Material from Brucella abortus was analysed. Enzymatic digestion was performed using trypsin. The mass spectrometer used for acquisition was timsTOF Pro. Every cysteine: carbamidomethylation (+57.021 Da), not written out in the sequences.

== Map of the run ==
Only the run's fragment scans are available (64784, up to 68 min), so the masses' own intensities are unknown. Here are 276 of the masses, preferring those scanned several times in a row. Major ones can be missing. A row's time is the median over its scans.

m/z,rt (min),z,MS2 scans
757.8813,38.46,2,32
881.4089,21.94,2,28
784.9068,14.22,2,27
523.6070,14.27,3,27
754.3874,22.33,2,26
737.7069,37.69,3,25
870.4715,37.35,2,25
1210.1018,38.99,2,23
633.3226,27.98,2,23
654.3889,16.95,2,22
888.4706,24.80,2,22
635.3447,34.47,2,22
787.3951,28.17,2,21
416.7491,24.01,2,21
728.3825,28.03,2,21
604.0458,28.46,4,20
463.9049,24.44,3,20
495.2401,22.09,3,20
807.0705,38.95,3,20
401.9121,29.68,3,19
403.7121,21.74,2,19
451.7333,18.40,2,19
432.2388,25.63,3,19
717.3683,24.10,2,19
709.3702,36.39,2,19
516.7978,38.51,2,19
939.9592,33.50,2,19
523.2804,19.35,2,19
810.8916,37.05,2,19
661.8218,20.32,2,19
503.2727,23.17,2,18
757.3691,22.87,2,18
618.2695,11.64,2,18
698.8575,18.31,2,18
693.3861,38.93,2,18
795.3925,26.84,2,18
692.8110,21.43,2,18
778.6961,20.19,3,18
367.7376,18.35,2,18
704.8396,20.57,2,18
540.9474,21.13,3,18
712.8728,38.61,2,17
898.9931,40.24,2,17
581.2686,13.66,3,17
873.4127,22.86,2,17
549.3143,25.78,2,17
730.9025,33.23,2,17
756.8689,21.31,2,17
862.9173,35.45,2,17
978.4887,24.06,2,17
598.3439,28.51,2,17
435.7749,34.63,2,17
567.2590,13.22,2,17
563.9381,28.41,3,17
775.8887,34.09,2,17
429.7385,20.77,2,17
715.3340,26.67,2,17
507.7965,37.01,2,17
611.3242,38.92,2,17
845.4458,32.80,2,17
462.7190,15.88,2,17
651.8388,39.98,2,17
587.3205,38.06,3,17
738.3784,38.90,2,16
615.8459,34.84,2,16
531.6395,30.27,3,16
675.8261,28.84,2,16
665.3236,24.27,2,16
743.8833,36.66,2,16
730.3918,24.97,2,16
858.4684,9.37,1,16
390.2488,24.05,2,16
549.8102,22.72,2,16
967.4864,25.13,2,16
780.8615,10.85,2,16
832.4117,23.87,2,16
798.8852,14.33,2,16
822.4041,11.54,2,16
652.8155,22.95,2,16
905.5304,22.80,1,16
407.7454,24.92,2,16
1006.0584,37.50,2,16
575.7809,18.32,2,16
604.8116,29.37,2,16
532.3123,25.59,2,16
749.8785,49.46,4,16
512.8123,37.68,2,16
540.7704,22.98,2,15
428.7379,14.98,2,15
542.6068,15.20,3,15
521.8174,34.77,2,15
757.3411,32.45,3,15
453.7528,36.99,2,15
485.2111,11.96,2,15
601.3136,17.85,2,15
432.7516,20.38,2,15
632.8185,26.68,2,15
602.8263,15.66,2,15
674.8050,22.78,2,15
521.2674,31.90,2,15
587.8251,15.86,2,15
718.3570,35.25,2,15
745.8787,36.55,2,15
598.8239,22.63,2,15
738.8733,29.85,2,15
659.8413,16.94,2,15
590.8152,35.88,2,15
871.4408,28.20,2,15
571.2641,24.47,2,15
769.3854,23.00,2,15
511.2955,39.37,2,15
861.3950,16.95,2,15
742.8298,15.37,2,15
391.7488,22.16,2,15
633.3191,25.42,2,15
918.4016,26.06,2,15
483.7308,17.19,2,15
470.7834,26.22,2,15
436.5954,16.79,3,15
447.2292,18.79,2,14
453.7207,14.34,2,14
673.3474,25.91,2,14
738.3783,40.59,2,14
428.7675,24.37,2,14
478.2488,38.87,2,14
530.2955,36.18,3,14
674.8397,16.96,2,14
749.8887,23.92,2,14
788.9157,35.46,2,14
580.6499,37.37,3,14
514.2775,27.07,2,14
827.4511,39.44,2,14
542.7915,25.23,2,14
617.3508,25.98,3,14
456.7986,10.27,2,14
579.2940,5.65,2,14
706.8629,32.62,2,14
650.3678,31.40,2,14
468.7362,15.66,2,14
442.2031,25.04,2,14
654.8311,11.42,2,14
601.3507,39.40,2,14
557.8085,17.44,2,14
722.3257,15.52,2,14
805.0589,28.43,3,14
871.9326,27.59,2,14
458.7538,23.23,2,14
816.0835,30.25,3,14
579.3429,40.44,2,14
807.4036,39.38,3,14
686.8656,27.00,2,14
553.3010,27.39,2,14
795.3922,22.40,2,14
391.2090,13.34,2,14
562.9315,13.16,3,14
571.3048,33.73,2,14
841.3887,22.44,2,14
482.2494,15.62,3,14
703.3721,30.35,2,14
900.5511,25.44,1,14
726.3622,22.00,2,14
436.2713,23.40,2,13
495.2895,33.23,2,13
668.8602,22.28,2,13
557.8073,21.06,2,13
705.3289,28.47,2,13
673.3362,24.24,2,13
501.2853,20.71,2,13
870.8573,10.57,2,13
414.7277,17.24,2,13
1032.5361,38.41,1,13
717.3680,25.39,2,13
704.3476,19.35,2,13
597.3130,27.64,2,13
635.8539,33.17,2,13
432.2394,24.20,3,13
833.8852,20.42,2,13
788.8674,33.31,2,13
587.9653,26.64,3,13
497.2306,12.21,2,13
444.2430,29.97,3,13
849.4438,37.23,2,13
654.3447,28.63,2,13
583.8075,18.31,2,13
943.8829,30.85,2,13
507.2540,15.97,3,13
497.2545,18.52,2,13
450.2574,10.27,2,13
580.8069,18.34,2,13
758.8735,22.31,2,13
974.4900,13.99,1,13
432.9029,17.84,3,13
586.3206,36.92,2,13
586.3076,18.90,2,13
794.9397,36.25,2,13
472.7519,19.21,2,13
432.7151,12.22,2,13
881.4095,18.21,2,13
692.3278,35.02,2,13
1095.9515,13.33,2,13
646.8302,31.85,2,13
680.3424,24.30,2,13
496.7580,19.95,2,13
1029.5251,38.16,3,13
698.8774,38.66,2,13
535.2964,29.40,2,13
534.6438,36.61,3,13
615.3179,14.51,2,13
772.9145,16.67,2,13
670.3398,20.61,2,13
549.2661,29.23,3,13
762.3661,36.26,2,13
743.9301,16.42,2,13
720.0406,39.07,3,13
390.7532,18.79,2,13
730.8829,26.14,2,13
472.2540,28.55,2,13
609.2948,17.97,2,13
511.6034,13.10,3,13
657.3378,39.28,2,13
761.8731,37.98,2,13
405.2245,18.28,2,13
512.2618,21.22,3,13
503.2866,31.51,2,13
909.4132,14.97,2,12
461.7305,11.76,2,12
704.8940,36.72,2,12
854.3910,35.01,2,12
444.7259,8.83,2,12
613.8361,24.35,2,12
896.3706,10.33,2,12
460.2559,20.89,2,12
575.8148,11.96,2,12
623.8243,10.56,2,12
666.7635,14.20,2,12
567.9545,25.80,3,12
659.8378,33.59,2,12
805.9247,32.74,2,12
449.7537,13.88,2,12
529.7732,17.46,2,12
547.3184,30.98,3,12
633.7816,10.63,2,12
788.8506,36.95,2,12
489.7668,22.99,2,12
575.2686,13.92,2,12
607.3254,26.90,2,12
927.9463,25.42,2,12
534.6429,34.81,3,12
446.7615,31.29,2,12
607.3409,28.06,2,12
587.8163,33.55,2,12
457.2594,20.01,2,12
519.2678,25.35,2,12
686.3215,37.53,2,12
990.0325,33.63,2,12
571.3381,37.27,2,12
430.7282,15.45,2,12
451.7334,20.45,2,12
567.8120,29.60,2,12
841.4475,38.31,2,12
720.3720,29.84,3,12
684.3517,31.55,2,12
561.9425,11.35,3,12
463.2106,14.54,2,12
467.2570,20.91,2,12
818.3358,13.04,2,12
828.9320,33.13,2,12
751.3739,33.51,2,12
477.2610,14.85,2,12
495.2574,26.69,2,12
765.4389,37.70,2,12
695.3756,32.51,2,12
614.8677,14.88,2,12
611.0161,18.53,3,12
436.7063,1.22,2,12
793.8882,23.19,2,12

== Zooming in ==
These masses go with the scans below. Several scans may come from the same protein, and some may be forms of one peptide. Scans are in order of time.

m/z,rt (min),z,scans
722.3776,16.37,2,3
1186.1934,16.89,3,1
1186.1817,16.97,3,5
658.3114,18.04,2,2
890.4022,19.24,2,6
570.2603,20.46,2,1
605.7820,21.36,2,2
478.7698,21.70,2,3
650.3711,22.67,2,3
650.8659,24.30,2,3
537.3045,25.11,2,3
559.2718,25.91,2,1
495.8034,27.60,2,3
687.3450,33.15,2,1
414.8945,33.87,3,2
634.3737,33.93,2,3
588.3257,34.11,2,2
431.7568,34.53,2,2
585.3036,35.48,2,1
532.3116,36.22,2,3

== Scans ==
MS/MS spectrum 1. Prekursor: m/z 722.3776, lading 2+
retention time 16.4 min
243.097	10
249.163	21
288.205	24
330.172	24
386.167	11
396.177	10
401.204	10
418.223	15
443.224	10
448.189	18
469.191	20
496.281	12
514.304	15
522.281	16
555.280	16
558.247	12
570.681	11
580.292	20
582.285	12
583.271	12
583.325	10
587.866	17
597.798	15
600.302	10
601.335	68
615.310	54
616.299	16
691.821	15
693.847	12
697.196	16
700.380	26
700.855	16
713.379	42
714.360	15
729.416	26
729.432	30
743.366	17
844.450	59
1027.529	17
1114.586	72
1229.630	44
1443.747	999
What each peak is: 1443.747 [p+]; 1114.586 [y10+]; 601.335 [y5+]; 844.450 [y7+]; 615.310 [y11++]; 1229.630 [y11+]; 713.379 [p-H2O++]; 729.432 [y6+]; 288.205 [y2+]; 330.172 [b3+]; 1027.529 [b10+]; 522.281 [y9++]; 514.304 [y4+]; 496.281 [y4-H2O+]; 583.271 [b6-NH3+]; 582.285 [b6-H2O+]; 386.167 [int DAQA]; 600.302 [b6+]; 401.204 [b4+]; 443.224 [int QADK]; 583.325 [y5-H2O+]
Top candidate: TIDAQADKSPELR
P(correct): 0.99
From: Uncharacterized protein (BruAb1_1666, Q57BJ9)

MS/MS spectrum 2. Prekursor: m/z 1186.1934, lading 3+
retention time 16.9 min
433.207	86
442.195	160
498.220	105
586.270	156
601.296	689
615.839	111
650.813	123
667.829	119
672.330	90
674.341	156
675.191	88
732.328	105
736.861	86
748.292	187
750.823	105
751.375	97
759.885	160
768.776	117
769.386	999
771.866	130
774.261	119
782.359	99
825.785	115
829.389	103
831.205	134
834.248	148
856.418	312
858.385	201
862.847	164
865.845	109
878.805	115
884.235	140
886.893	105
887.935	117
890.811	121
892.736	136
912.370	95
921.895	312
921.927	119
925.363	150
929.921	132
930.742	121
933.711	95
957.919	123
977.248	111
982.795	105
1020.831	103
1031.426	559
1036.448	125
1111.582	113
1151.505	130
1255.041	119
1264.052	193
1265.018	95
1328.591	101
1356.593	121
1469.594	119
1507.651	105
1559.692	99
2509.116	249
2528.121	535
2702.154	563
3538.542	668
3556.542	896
What each peak is: 769.386 [y7+]; 3556.542 [p+]; 601.296 [y5+]; 1031.426 [b11+]; 856.418 [y8+]; 2509.116 [y27-NH3+]; 442.195 [b5+]; 921.927 [y20++]; 1255.041 [y27-NH3++]; 1507.651 [y32++]; 829.389 [y17++]; 751.375 [y7-H2O+]; 672.330 [y6+]; 433.207 [y3+]
Top candidate: SDAPATSTDGQPQDNASAAGGSSAGGQDQASPAPAEER
P(correct): 0.90
From: Uncharacterized protein (BruAb1_1666, Q57BJ9)

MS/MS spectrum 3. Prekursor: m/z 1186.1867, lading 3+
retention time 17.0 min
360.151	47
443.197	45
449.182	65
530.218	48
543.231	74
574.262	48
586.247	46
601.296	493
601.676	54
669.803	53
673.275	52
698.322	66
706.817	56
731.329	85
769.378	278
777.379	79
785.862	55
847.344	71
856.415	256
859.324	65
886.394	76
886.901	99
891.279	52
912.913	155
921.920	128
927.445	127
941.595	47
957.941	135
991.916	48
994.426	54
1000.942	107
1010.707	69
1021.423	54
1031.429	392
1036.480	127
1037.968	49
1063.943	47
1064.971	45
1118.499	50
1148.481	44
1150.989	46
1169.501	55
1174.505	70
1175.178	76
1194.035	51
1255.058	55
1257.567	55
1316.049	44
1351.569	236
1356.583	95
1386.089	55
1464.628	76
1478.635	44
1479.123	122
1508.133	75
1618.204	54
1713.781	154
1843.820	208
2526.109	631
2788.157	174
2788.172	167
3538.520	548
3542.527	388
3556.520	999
The same precursor as scan 2 and at about the same time. Shared peaks include that scan's b11+, y5+, y7+, y8+ and y20++.
What each peak is: 3556.520 [p+]; 2526.109 [y27+]; 601.296 [y5+]; 1031.429 [b11+]; 769.378 [y7+]; 856.415 [y8+]; 2788.157 [b31+]; 912.913 [y20-H2O++]; 921.920 [y20++]; 927.445 [y9+]; 1036.480 [y23++]; 1000.942 [y22++]; 886.901 [y19++ 13C]; 731.329 [b8+]; 886.394 [y19++]; 543.231 [b6+]; 698.322 [y14-NH3++]; 706.817 [y14++]; 785.862 [y16++]; 1255.058 [y27-NH3++]; 669.803 [y13-NH3++]; 1150.989 [y25++]
Top candidate: SDAPATSTDGQPQDNASAAGGSSAGGQDQASPAPAEER
P(correct): 0.90
From: Uncharacterized protein (BruAb1_1666, Q57BJ9)

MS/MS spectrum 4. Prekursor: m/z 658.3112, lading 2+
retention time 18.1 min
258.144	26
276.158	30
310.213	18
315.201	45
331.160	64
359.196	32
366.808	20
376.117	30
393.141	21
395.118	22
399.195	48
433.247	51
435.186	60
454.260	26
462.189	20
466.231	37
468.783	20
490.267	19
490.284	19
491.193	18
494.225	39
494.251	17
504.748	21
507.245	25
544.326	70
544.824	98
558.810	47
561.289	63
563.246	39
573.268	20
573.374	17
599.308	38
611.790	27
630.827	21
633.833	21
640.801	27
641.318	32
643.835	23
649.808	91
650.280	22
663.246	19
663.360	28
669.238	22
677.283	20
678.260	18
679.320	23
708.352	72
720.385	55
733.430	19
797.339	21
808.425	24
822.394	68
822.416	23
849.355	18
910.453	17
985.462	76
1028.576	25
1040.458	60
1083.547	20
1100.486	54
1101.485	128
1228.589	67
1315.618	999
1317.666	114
What each peak is: 1315.618 [p+]; 649.808 [p-NH3++]; 985.462 [y8+]; 708.352 [y6+]; 822.394 [y7+]; 1228.589 [y10+]; 331.160 [b3+]; 561.289 [y5+]; 1040.458 [b9+]; 1100.486 [y9+]; 494.225 [b4+]; 466.231 [a4+]; 276.158 [y2+]; 258.144 [y2-H2O+]; 393.141 [int DYN]
Top candidate: SKDYNFEGVEK
P(correct): 0.99
From: NarH, respiratory nitrate reductase, beta subunit (narH, Q577B3)

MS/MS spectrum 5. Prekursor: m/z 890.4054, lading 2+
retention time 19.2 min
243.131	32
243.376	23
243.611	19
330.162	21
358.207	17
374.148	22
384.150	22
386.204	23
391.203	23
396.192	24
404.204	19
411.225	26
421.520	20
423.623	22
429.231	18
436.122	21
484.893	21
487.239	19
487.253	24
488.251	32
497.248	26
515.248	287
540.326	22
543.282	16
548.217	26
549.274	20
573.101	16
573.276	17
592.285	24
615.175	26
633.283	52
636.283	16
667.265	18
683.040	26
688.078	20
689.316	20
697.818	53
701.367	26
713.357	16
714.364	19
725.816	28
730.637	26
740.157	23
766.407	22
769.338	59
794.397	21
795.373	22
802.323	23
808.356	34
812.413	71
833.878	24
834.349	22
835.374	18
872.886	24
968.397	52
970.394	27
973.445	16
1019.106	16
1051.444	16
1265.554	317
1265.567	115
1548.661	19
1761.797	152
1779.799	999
What each peak is: 1779.799 [p+]; 515.248 [b5+]; 1265.567 [y11+]; 812.413 [b8+]; 769.338 [y14++]; 968.397 [y8+]; 633.283 [y11++]; 808.356 [y7+]; 243.131 [b2+]; 725.816 [y13++]; 487.253 [a5+]; 592.285 [y5+]; 833.878 [y15++]; 795.373 [b8-NH3+]; 794.397 [b8-H2O+]; 330.162 [b3+]; 1548.661 [b14+]; 713.357 [b7+]
Top candidate: IESGQPTVCSETCVGR
P(correct): 0.99
From: NarH, respiratory nitrate reductase, beta subunit (narH, Q577B3)

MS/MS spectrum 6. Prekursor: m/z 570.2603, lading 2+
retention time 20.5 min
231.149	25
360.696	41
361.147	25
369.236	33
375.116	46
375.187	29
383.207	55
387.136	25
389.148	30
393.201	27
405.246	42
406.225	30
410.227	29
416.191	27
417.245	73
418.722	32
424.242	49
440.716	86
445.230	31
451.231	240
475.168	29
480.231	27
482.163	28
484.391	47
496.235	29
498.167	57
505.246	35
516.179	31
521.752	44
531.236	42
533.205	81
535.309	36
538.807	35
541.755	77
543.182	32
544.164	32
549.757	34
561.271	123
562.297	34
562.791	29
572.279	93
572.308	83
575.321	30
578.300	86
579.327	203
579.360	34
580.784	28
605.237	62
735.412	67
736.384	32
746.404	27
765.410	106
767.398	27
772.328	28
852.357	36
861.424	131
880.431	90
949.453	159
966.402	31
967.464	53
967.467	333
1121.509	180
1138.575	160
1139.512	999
What each peak is: 1139.512 [p+]; 451.231 [y3+]; 579.327 [y4+]; 949.453 [y7-H2O+]; 765.410 [y5+]; 880.431 [y6+]; 440.716 [y6++]; 541.755 [y8++]; 383.207 [y5++]; 967.464 [y7+]; 375.116 [b4+]; 562.297 [y4-NH3+]; 543.182 [b5-H2O+]; 389.148 [int SDW]
Top candidate: GDSDWKFER
P(correct): 0.99
From: Uncharacterized protein (BruAb1_1666, Q57BJ9)

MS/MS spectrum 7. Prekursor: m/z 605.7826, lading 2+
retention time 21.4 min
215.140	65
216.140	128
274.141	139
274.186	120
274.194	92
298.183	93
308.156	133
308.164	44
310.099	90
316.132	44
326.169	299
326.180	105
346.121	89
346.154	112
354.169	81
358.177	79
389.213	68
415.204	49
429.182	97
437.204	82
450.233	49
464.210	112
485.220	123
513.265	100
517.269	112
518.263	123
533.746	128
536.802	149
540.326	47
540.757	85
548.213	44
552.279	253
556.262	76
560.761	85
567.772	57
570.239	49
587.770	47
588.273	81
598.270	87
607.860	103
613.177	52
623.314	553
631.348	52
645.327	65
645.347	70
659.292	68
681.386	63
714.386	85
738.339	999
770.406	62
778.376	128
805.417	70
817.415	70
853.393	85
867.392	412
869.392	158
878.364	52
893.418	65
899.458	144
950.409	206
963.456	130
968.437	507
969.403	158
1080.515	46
What each peak is: 738.339 [y6+]; 623.314 [y5+]; 968.437 [y8+]; 867.392 [y7+]; 326.169 [b3-H2O+]; 552.279 [y4+]; 950.409 [y8-H2O+]; 274.186 [y2+]; 389.213 [y3+]; 659.292 [b6+]; 215.140 [a2+]; 570.239 [b5-H2O+]
Top candidate: EITEDAYDVR
P(correct): 0.99
From: NarH, respiratory nitrate reductase, beta subunit (narH, Q577B3)

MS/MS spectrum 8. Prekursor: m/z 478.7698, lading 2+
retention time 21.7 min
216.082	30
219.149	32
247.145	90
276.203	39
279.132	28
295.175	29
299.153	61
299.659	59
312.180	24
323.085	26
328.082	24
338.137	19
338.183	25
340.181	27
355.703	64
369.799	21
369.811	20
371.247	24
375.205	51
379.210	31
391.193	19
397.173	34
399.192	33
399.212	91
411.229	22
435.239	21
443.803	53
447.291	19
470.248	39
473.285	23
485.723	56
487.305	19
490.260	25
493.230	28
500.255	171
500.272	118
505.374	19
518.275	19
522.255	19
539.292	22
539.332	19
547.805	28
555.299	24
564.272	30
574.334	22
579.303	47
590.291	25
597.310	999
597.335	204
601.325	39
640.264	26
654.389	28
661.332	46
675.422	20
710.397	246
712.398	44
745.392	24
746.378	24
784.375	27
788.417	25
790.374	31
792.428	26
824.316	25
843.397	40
What each peak is: 597.310 [y5+]; 710.397 [y6+]; 500.255 [y4+]; 399.212 [y3+]; 247.145 [b2+]; 355.703 [y6++]; 299.153 [y5++]; 579.303 [y5-H2O+]; 470.248 [p-NH3++]; 219.149 [a2+]; 792.428 [y7-NH3+]; 312.180 [y2+]
Top candidate: FVIPTSHR
P(correct): 0.99
From: NarH, respiratory nitrate reductase, beta subunit (narH, Q577B3)

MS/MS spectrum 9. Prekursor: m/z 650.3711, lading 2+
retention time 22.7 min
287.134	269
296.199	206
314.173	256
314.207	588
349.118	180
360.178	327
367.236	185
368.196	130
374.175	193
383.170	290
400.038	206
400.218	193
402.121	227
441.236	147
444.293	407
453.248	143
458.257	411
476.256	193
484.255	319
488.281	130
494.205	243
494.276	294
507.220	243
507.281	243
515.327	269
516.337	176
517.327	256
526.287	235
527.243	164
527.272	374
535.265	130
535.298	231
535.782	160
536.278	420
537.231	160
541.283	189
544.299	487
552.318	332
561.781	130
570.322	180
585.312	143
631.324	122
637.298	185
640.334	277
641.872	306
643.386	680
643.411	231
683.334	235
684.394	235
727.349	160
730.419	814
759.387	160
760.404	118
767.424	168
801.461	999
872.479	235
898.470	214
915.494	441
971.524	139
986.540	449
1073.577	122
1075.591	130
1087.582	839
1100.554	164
What each peak is: 801.461 [y8+]; 1087.582 [y11+]; 730.419 [y7+]; 643.386 [y6+]; 314.207 [b3+]; 544.299 [y11++]; 986.540 [y10+]; 915.494 [y9+]; 458.257 [y9++]; 444.293 [y4+]; 552.318 [b6-H2O+]; 640.334 [b7-NH3+]; 287.134 [int TAN]; 515.327 [y5+]; 535.298 [y11-H2O++]; 898.470 [y9-NH3+]; 296.199 [b3-H2O+]; 367.236 [b4-H2O+]; 570.322 [b6+]; 535.782 [y11-NH3++]; 585.312 [y12-NH3++]
Top candidate: LVTANASQAVAVR
P(correct): 0.99
From: Uncharacterized protein (BruAb1_1666, Q57BJ9)

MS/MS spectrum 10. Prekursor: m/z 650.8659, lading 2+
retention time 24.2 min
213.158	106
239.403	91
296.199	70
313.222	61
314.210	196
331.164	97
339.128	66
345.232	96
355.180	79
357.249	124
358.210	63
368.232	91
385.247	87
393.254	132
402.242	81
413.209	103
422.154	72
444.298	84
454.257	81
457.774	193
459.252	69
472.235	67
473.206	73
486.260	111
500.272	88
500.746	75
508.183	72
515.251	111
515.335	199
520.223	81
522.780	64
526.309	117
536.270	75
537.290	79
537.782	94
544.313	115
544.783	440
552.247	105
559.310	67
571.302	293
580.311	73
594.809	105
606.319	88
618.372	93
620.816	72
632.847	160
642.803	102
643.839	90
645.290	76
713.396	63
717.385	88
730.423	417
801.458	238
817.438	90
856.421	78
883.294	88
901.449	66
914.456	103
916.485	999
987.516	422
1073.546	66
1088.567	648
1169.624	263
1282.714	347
Against scan 9, this peptide measures about 0.99 Da heavier. Shared peaks include that scan's b3+, y4+, y5+, y7+ and y8+. Moved by the same mass, divided by the ion's charge: scan 9's b6+ to 571.302, y9+ to 916.485, y10+ to 987.516, y11+ to 1088.567, y11++ to 544.783.
What each peak is: 916.485 [y9+]; 1088.567 [y11+]; 544.783 [y11++]; 987.516 [y10+]; 730.423 [y7+]; 571.302 [b6+]; 1169.624 [y12-H2O+]; 801.458 [y8+]; 515.335 [y5+]; 314.210 [b3+]; 357.249 [a4+]; 213.158 [b2+]; 500.272 [b5+]; 385.247 [b4+]; 444.298 [y4+]; 536.270 [y11-NH3++]; 296.199 [b3-H2O+]; 713.396 [y7-NH3+]
Top candidate: LVTAN(+0.98)ASQAVAVR
P(correct): 0.99
From: Uncharacterized protein (BruAb1_1666, Q57BJ9)

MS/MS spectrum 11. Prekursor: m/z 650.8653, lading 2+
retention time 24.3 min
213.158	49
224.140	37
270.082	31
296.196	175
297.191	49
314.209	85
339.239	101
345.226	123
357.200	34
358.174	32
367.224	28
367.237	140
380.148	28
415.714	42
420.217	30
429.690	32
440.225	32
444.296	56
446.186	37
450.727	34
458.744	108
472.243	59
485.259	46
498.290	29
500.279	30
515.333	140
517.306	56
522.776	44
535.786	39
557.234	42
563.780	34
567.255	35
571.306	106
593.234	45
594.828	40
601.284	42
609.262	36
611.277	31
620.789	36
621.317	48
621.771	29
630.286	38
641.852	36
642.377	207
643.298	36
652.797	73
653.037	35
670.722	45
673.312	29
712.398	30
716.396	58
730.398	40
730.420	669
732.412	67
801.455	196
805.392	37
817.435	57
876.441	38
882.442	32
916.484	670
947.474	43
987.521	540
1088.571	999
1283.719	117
The same precursor as scan 10 and at about the same time. Recurring here: scan 10's b6+, y4+, y5+, y7+, y8+, y9+, y10+ and y11+.
What each peak is: 1088.571 [y11+]; 916.484 [y9+]; 730.420 [y7+]; 987.521 [y10+]; 801.455 [y8+]; 296.196 [b3-H2O+]; 367.237 [b4-H2O+]; 515.333 [y5+]; 345.226 [y3+]; 458.744 [y9++]; 571.306 [b6+]; 314.209 [b3+]; 444.296 [y4+]; 213.158 [b2+]; 485.259 [y10-H2O++]; 535.786 [y11-H2O++]; 641.852 [p-H2O++]; 357.200 [y7-NH3++]; 358.174 [int ASQA]; 712.398 [y7-H2O+]; 500.279 [b5+]
Top candidate: LVTAN(+0.98)ASQAVAVR
P(correct): 0.99
From: Uncharacterized protein (BruAb1_1666, Q57BJ9)

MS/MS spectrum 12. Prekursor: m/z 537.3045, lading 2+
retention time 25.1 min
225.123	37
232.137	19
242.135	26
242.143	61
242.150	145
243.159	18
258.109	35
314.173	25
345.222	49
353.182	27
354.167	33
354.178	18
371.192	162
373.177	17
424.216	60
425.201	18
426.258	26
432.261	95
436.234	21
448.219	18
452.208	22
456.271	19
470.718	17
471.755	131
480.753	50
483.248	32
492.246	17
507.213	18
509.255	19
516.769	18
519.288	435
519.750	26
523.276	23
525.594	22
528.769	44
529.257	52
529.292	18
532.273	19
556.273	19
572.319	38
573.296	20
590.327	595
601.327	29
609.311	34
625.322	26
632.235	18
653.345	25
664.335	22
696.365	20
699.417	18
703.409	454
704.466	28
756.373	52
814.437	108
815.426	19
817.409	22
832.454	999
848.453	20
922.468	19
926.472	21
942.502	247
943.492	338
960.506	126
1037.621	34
What each peak is: 832.454 [y8+]; 590.327 [y6+]; 703.409 [y7+]; 519.288 [y5+]; 943.492 [y9-NH3+]; 942.502 [y9-H2O+]; 371.192 [b3+]; 242.150 [b2+]; 471.755 [y9-H2O++]; 960.506 [y9+]; 814.437 [y8-H2O+]; 432.261 [y4+]; 480.753 [y9++]; 345.222 [y3+]; 572.319 [y6-H2O+]; 225.123 [b2-NH3+]; 258.109 [int QE]; 354.167 [b3-NH3+]; 353.182 [b3-H2O+]; 625.322 [b6-NH3+]; 314.173 [int ELA]; 573.296 [y6-NH3+]; 815.426 [y8-NH3+]; 232.137 [y2+]
Top candidate: LQELASSLGR
P(correct): 0.99
From: Uncharacterized protein (BruAb1_1666, Q57BJ9)

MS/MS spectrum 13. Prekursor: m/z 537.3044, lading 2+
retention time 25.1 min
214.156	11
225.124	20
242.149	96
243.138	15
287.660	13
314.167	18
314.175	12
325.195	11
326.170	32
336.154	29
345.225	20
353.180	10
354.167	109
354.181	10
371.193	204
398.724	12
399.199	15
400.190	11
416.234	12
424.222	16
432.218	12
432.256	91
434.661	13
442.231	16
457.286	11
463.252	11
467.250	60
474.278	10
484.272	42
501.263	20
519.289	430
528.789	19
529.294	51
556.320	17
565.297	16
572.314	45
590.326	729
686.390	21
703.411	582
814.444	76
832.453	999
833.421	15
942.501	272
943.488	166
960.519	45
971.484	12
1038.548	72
The same precursor as scan 12 and at about the same time. The peaks in common include that scan's b3+, y3+, y4+, y5+, y6+, y7+, y8+ and y9+.
What each peak is: 832.453 [y8+]; 590.326 [y6+]; 703.411 [y7+]; 519.289 [y5+]; 942.501 [y9-H2O+]; 371.193 [b3+]; 943.488 [y9-NH3+]; 354.167 [b3-NH3+]; 242.149 [b2+]; 432.256 [y4+]; 814.444 [y8-H2O+]; 467.250 [b4-NH3+]; 572.314 [y6-H2O+]; 960.519 [y9+]; 484.272 [b4+]; 686.390 [y7-NH3+]; 225.124 [b2-NH3+]; 345.225 [y3+]; 528.789 [p-NH3++]; 442.231 [int QELA]; 214.156 [a2+]; 353.180 [b3-H2O+]
Top candidate: LQELASSLGR
P(correct): 0.99
From: Uncharacterized protein (BruAb1_1666, Q57BJ9)

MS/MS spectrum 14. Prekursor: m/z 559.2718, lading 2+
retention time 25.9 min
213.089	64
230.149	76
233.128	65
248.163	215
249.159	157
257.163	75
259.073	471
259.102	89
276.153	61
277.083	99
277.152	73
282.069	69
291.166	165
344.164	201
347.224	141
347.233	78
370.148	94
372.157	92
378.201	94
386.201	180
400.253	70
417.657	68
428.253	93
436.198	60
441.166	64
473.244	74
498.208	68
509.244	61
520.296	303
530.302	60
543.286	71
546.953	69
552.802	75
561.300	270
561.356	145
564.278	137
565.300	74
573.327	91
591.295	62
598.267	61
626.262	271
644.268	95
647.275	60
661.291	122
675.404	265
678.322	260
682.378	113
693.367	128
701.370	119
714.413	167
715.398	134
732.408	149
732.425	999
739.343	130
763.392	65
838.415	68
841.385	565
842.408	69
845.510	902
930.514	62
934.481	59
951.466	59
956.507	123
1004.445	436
What each peak is: 841.385 [y7+]; 1004.445 [y8+]; 678.322 [y6+]; 291.166 [y3+]; 249.159 [a2+]; 564.278 [y5+]; 661.291 [y6-NH3+]; 378.201 [y4+]; 277.152 [b2+]
Top candidate: IYYNWSSGK
P(correct): 0.99
From: NarH, respiratory nitrate reductase, beta subunit (narH, Q577B3)

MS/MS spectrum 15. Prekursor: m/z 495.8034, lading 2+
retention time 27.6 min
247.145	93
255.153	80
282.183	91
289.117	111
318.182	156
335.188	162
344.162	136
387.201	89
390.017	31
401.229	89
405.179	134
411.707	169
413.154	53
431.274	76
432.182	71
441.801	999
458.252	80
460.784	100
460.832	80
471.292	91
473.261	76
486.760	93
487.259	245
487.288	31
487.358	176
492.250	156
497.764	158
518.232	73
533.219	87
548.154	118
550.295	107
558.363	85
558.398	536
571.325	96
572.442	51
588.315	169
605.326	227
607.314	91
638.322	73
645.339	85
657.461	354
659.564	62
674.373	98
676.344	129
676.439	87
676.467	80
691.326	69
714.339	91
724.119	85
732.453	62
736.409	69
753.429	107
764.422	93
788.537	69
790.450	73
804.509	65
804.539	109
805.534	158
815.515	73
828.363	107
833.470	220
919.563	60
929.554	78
What each peak is: 558.398 [y5+]; 657.461 [y6+]; 487.358 [y4+]; 804.539 [y7+]; 919.563 [y8+]; 487.288 [p-NH3++]
Top candidate: ADFVAVLKK
P(correct): 0.99
From: Uncharacterized protein (BruAb1_1666, Q57BJ9)

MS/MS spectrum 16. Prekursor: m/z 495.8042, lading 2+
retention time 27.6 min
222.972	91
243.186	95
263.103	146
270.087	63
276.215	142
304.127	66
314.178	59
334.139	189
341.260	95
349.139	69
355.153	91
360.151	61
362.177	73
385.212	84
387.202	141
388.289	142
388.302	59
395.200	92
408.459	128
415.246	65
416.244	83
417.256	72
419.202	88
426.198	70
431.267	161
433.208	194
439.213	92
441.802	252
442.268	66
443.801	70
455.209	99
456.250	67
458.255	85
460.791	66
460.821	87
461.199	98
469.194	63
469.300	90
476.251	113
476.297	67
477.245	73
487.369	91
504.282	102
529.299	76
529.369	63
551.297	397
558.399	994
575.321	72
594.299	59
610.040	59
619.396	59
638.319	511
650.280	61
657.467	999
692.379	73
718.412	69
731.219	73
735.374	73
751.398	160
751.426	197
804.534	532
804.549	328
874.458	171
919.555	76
Same precursor as scan 15 and at about the same time. Shared peaks include scan 15's y4+, y5+, y6+, y7+ and y8+.
What each peak is: 657.467 [y6+]; 558.399 [y5+]; 804.534 [y7+]; 433.208 [b4+]; 334.139 [b3+]; 388.289 [y3+]; 487.369 [y4+]; 919.555 [y8+]
Top candidate: ADFVAVLKK
P(correct): 0.99
From: Uncharacterized protein (BruAb1_1666, Q57BJ9)

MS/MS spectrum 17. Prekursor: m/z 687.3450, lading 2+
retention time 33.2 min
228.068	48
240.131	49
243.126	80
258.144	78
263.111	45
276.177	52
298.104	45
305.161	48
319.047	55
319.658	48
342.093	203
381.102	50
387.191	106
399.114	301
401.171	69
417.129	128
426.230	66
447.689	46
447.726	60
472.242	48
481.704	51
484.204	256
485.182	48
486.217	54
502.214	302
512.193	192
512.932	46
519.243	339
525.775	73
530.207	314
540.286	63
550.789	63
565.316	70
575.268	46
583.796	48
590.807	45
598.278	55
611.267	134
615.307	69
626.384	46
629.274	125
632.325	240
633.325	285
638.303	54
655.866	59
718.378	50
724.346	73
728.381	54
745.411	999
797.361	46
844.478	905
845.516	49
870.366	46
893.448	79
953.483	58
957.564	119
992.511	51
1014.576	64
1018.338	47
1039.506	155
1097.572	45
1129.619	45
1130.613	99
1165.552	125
What each peak is: 745.411 [y6+]; 844.478 [y7+]; 519.243 [y4+]; 530.207 [b5+]; 502.214 [y4-NH3+]; 399.114 [b4-H2O+]; 632.325 [y5+]; 342.093 [b3-H2O+]; 512.193 [b5-H2O+]; 611.267 [b6-H2O+]; 417.129 [b4+]; 629.274 [b6+]; 957.564 [y8+]; 387.191 [y3-NH3+]; 258.144 [y2-H2O+]; 724.346 [b7-H2O+]; 565.316 [y10++]; 615.307 [y5-NH3+]; 1014.576 [y9+]; 728.381 [y6-NH3+]; 486.217 [int IDQE]; 1129.619 [y10+]
Top candidate: EDDGIVLIDQEK
P(correct): 0.99
From: NarH, respiratory nitrate reductase, beta subunit (narH, Q577B3)

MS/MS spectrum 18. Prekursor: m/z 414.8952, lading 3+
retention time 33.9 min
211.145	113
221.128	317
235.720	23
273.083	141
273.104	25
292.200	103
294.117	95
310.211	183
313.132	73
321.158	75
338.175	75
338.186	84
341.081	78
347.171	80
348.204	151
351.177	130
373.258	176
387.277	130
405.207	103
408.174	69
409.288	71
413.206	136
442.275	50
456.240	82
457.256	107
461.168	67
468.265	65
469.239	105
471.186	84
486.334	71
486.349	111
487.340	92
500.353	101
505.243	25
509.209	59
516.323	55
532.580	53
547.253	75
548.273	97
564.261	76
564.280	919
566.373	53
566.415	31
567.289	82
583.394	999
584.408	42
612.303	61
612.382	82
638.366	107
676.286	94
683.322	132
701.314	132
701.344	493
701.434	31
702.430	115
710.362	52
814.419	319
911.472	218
What each peak is: 564.280 [y4+]; 701.344 [y5+]; 814.419 [y6+]; 911.472 [y7+]; 348.204 [int PLH]; 683.322 [y5-H2O+]; 351.177 [y5++]; 338.186 [y2+]; 456.240 [y7++]; 321.158 [y2-NH3+]; 547.253 [y4-NH3+]
Top candidate: IAFPLHPEYR
P(correct): 0.99
From: NarH, respiratory nitrate reductase, beta subunit (narH, Q577B3)

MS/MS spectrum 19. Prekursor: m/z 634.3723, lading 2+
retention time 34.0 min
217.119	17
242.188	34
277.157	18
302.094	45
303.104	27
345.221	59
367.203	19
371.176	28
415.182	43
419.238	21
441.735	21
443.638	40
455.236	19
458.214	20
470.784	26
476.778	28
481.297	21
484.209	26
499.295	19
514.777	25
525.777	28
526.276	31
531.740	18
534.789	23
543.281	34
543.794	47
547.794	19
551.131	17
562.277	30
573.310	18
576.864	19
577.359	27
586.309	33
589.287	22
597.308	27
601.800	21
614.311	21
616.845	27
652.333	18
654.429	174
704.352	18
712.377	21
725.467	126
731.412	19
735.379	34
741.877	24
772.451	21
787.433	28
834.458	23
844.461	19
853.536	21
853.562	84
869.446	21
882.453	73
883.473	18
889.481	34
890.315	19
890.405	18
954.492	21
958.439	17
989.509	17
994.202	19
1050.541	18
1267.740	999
What each peak is: -
Top candidate: no confident match

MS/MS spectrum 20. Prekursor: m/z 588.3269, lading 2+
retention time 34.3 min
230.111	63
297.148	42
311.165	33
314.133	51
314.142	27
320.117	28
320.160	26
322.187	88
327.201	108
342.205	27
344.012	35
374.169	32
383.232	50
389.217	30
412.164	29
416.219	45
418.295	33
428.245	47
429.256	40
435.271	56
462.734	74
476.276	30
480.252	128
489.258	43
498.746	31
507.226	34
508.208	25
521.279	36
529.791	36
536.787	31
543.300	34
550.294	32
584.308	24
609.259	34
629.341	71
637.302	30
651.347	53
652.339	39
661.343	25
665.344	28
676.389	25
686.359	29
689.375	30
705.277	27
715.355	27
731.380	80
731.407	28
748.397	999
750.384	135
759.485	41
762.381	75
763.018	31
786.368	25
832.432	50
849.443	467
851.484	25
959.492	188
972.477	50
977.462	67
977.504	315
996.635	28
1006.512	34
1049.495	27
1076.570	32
What each peak is: 748.397 [y6+]; 849.443 [y7+]; 977.504 [y8+]; 959.492 [y8-H2O+]; 480.252 [y8-H2O++]; 327.201 [b3+]; 322.187 [y2+]; 731.380 [y6-NH3+]; 230.111 [int QT]; 435.271 [y3+]; 651.347 [y5+]; 314.133 [int PTD]; 428.245 [b4+]; 416.219 [y7-H2O++]; 489.258 [y8++]; 529.791 [y9-H2O++]; 550.294 [y4+]; 1076.570 [y9+]
Top candidate: VVQTPTDIFR
P(correct): 0.99
From: NarH, respiratory nitrate reductase, beta subunit (narH, Q577B3)

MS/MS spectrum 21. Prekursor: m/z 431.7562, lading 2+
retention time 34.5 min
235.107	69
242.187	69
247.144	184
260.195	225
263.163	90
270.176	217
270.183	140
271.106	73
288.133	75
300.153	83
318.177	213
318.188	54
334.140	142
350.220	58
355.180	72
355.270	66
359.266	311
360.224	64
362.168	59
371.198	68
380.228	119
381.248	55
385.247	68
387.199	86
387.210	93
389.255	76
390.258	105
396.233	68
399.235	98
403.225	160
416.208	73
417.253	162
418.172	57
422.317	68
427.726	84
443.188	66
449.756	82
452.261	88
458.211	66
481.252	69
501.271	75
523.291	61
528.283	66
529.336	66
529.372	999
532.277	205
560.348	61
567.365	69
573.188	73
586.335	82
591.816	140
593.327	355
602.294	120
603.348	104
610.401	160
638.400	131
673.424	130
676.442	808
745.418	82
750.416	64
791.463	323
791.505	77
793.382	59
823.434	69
Relative to scan 15, this peptide measures about 128.09 Da lighter. Shifted by that mass: that scan's y4+ to 359.266 (y3+ here), y6+ to 529.372 (y5+ here), y7+ to 676.442 (y6+ here), y8+ to 791.463 (y7+ here).
What each peak is: 529.372 [y5+]; 676.442 [y6+]; 791.463 [y7+]; 359.266 [y3+]; 260.195 [y2+]; 334.140 [b3+]; 270.183 [int VAV]; 242.187 [y2-H2O+]; 396.233 [y7++]; 362.168 [int DFV]
Top candidate: ADFVAVLK
P(correct): 0.98
From: Uncharacterized protein (BruAb1_1666, Q57BJ9)

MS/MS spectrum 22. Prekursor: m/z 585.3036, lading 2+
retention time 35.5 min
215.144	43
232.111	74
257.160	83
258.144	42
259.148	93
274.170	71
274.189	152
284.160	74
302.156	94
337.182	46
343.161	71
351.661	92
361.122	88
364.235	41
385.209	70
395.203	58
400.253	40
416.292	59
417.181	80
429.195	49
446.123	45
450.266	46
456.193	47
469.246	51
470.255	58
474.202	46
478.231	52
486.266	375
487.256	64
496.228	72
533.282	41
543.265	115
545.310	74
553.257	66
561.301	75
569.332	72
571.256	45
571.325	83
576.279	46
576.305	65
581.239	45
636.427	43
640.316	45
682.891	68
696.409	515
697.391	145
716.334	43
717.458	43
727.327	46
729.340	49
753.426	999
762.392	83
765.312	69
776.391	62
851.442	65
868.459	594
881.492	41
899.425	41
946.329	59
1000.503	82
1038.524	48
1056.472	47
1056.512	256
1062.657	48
What each peak is: 753.426 [y7+]; 868.459 [y8+]; 696.409 [y6+]; 486.266 [y4+]; 1056.512 [y10+]; 274.189 [y2+]; 543.265 [a6+]; 302.156 [b3+]; 361.122 [int GMDG]; 257.160 [y2-NH3+]; 417.181 [b4+]; 576.305 [p-H2O++]; 851.442 [y8-NH3+]; 469.246 [y4-NH3+]; 1038.524 [y10-H2O+]; 456.193 [b5-H2O+]; 474.202 [b5+]; 571.256 [b6+]
Top candidate: LGMDGPLPDVR
P(correct): 0.99
From: NarH, respiratory nitrate reductase, beta subunit (narH, Q577B3)

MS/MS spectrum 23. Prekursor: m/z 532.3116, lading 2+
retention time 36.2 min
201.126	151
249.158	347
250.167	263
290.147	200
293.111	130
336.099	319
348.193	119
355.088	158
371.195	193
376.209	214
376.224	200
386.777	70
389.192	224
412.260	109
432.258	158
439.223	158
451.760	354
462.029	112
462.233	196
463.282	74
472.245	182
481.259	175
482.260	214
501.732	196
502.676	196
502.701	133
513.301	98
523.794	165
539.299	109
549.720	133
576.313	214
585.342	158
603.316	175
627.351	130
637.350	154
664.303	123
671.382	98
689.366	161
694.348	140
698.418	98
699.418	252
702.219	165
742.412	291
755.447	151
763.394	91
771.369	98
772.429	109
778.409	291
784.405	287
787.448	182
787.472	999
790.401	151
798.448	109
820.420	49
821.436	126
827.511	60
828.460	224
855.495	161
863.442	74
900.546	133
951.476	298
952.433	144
What each peak is: 787.472 [y8+]; 249.158 [a2+]; 376.224 [y4+]; 462.233 [b4+]; 523.794 [p-NH3++]; 900.546 [y9+]; 348.193 [b3+]; 772.429 [b7-NH3+]; 671.382 [b6-NH3+]; 698.418 [y7-H2O+]
Top candidate: YLANLLTAGK
P(correct): 0.99
From: NarH, respiratory nitrate reductase, beta subunit (narH, Q577B3)

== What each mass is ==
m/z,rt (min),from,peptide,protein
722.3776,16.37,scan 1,TIDAQADKSPELR,Uncharacterized protein (Q57BJ9)
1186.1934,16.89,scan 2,SDAPATSTDGQPQDNASAAGGSSAGGQDQASPAPAEER,Uncharacterized protein (Q57BJ9)
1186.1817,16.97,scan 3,SDAPATSTDGQPQDNASAAGGSSAGGQDQASPAPAEER,Uncharacterized protein (Q57BJ9)
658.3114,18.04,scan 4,SKDYNFEGVEK,narH
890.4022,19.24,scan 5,IESGQPTVCSETCVGR,narH
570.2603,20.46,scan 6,GDSDWKFER,Uncharacterized protein (Q57BJ9)
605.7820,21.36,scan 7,EITEDAYDVR,narH
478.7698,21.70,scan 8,FVIPTSHR,narH
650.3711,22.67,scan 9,LVTANASQAVAVR,Uncharacterized protein (Q57BJ9)
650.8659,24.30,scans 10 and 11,LVTAN(+0.98)ASQAVAVR,Uncharacterized protein (Q57BJ9)
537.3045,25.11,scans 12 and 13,LQELASSLGR,Uncharacterized protein (Q57BJ9)
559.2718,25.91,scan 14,IYYNWSSGK,narH
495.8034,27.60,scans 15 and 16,ADFVAVLKK,Uncharacterized protein (Q57BJ9)
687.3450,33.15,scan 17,EDDGIVLIDQEK,narH
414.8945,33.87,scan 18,IAFPLHPEYR,narH
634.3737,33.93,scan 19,no label,-
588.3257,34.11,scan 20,VVQTPTDIFR,narH
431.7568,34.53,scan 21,ADFVAVLK,Uncharacterized protein (Q57BJ9)
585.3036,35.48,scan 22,LGMDGPLPDVR,narH
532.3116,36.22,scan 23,YLANLLTAGK,narH

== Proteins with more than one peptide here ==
- Scans 1, 2, 3, 6, 9, 10, 11, 12, 13, 15, 16 and 21: 7 peptides of Uncharacterized protein (BruAb1_1666, Q57BJ9). These scans cover residues 2-23, 38-50, 133-141 and 192-239 of its 465 residues.
- Scans 4, 5, 7, 8, 14, 17, 18, 20, 22 and 23: 10 peptides of NarH, respiratory nitrate reductase, beta subunit (narH, Q577B3). These scans cover residues 155-165, 204-215, 231-239, 250-265, 338-347, 370-380, 388-397, 455-472 and 500-509 of its 512 residues.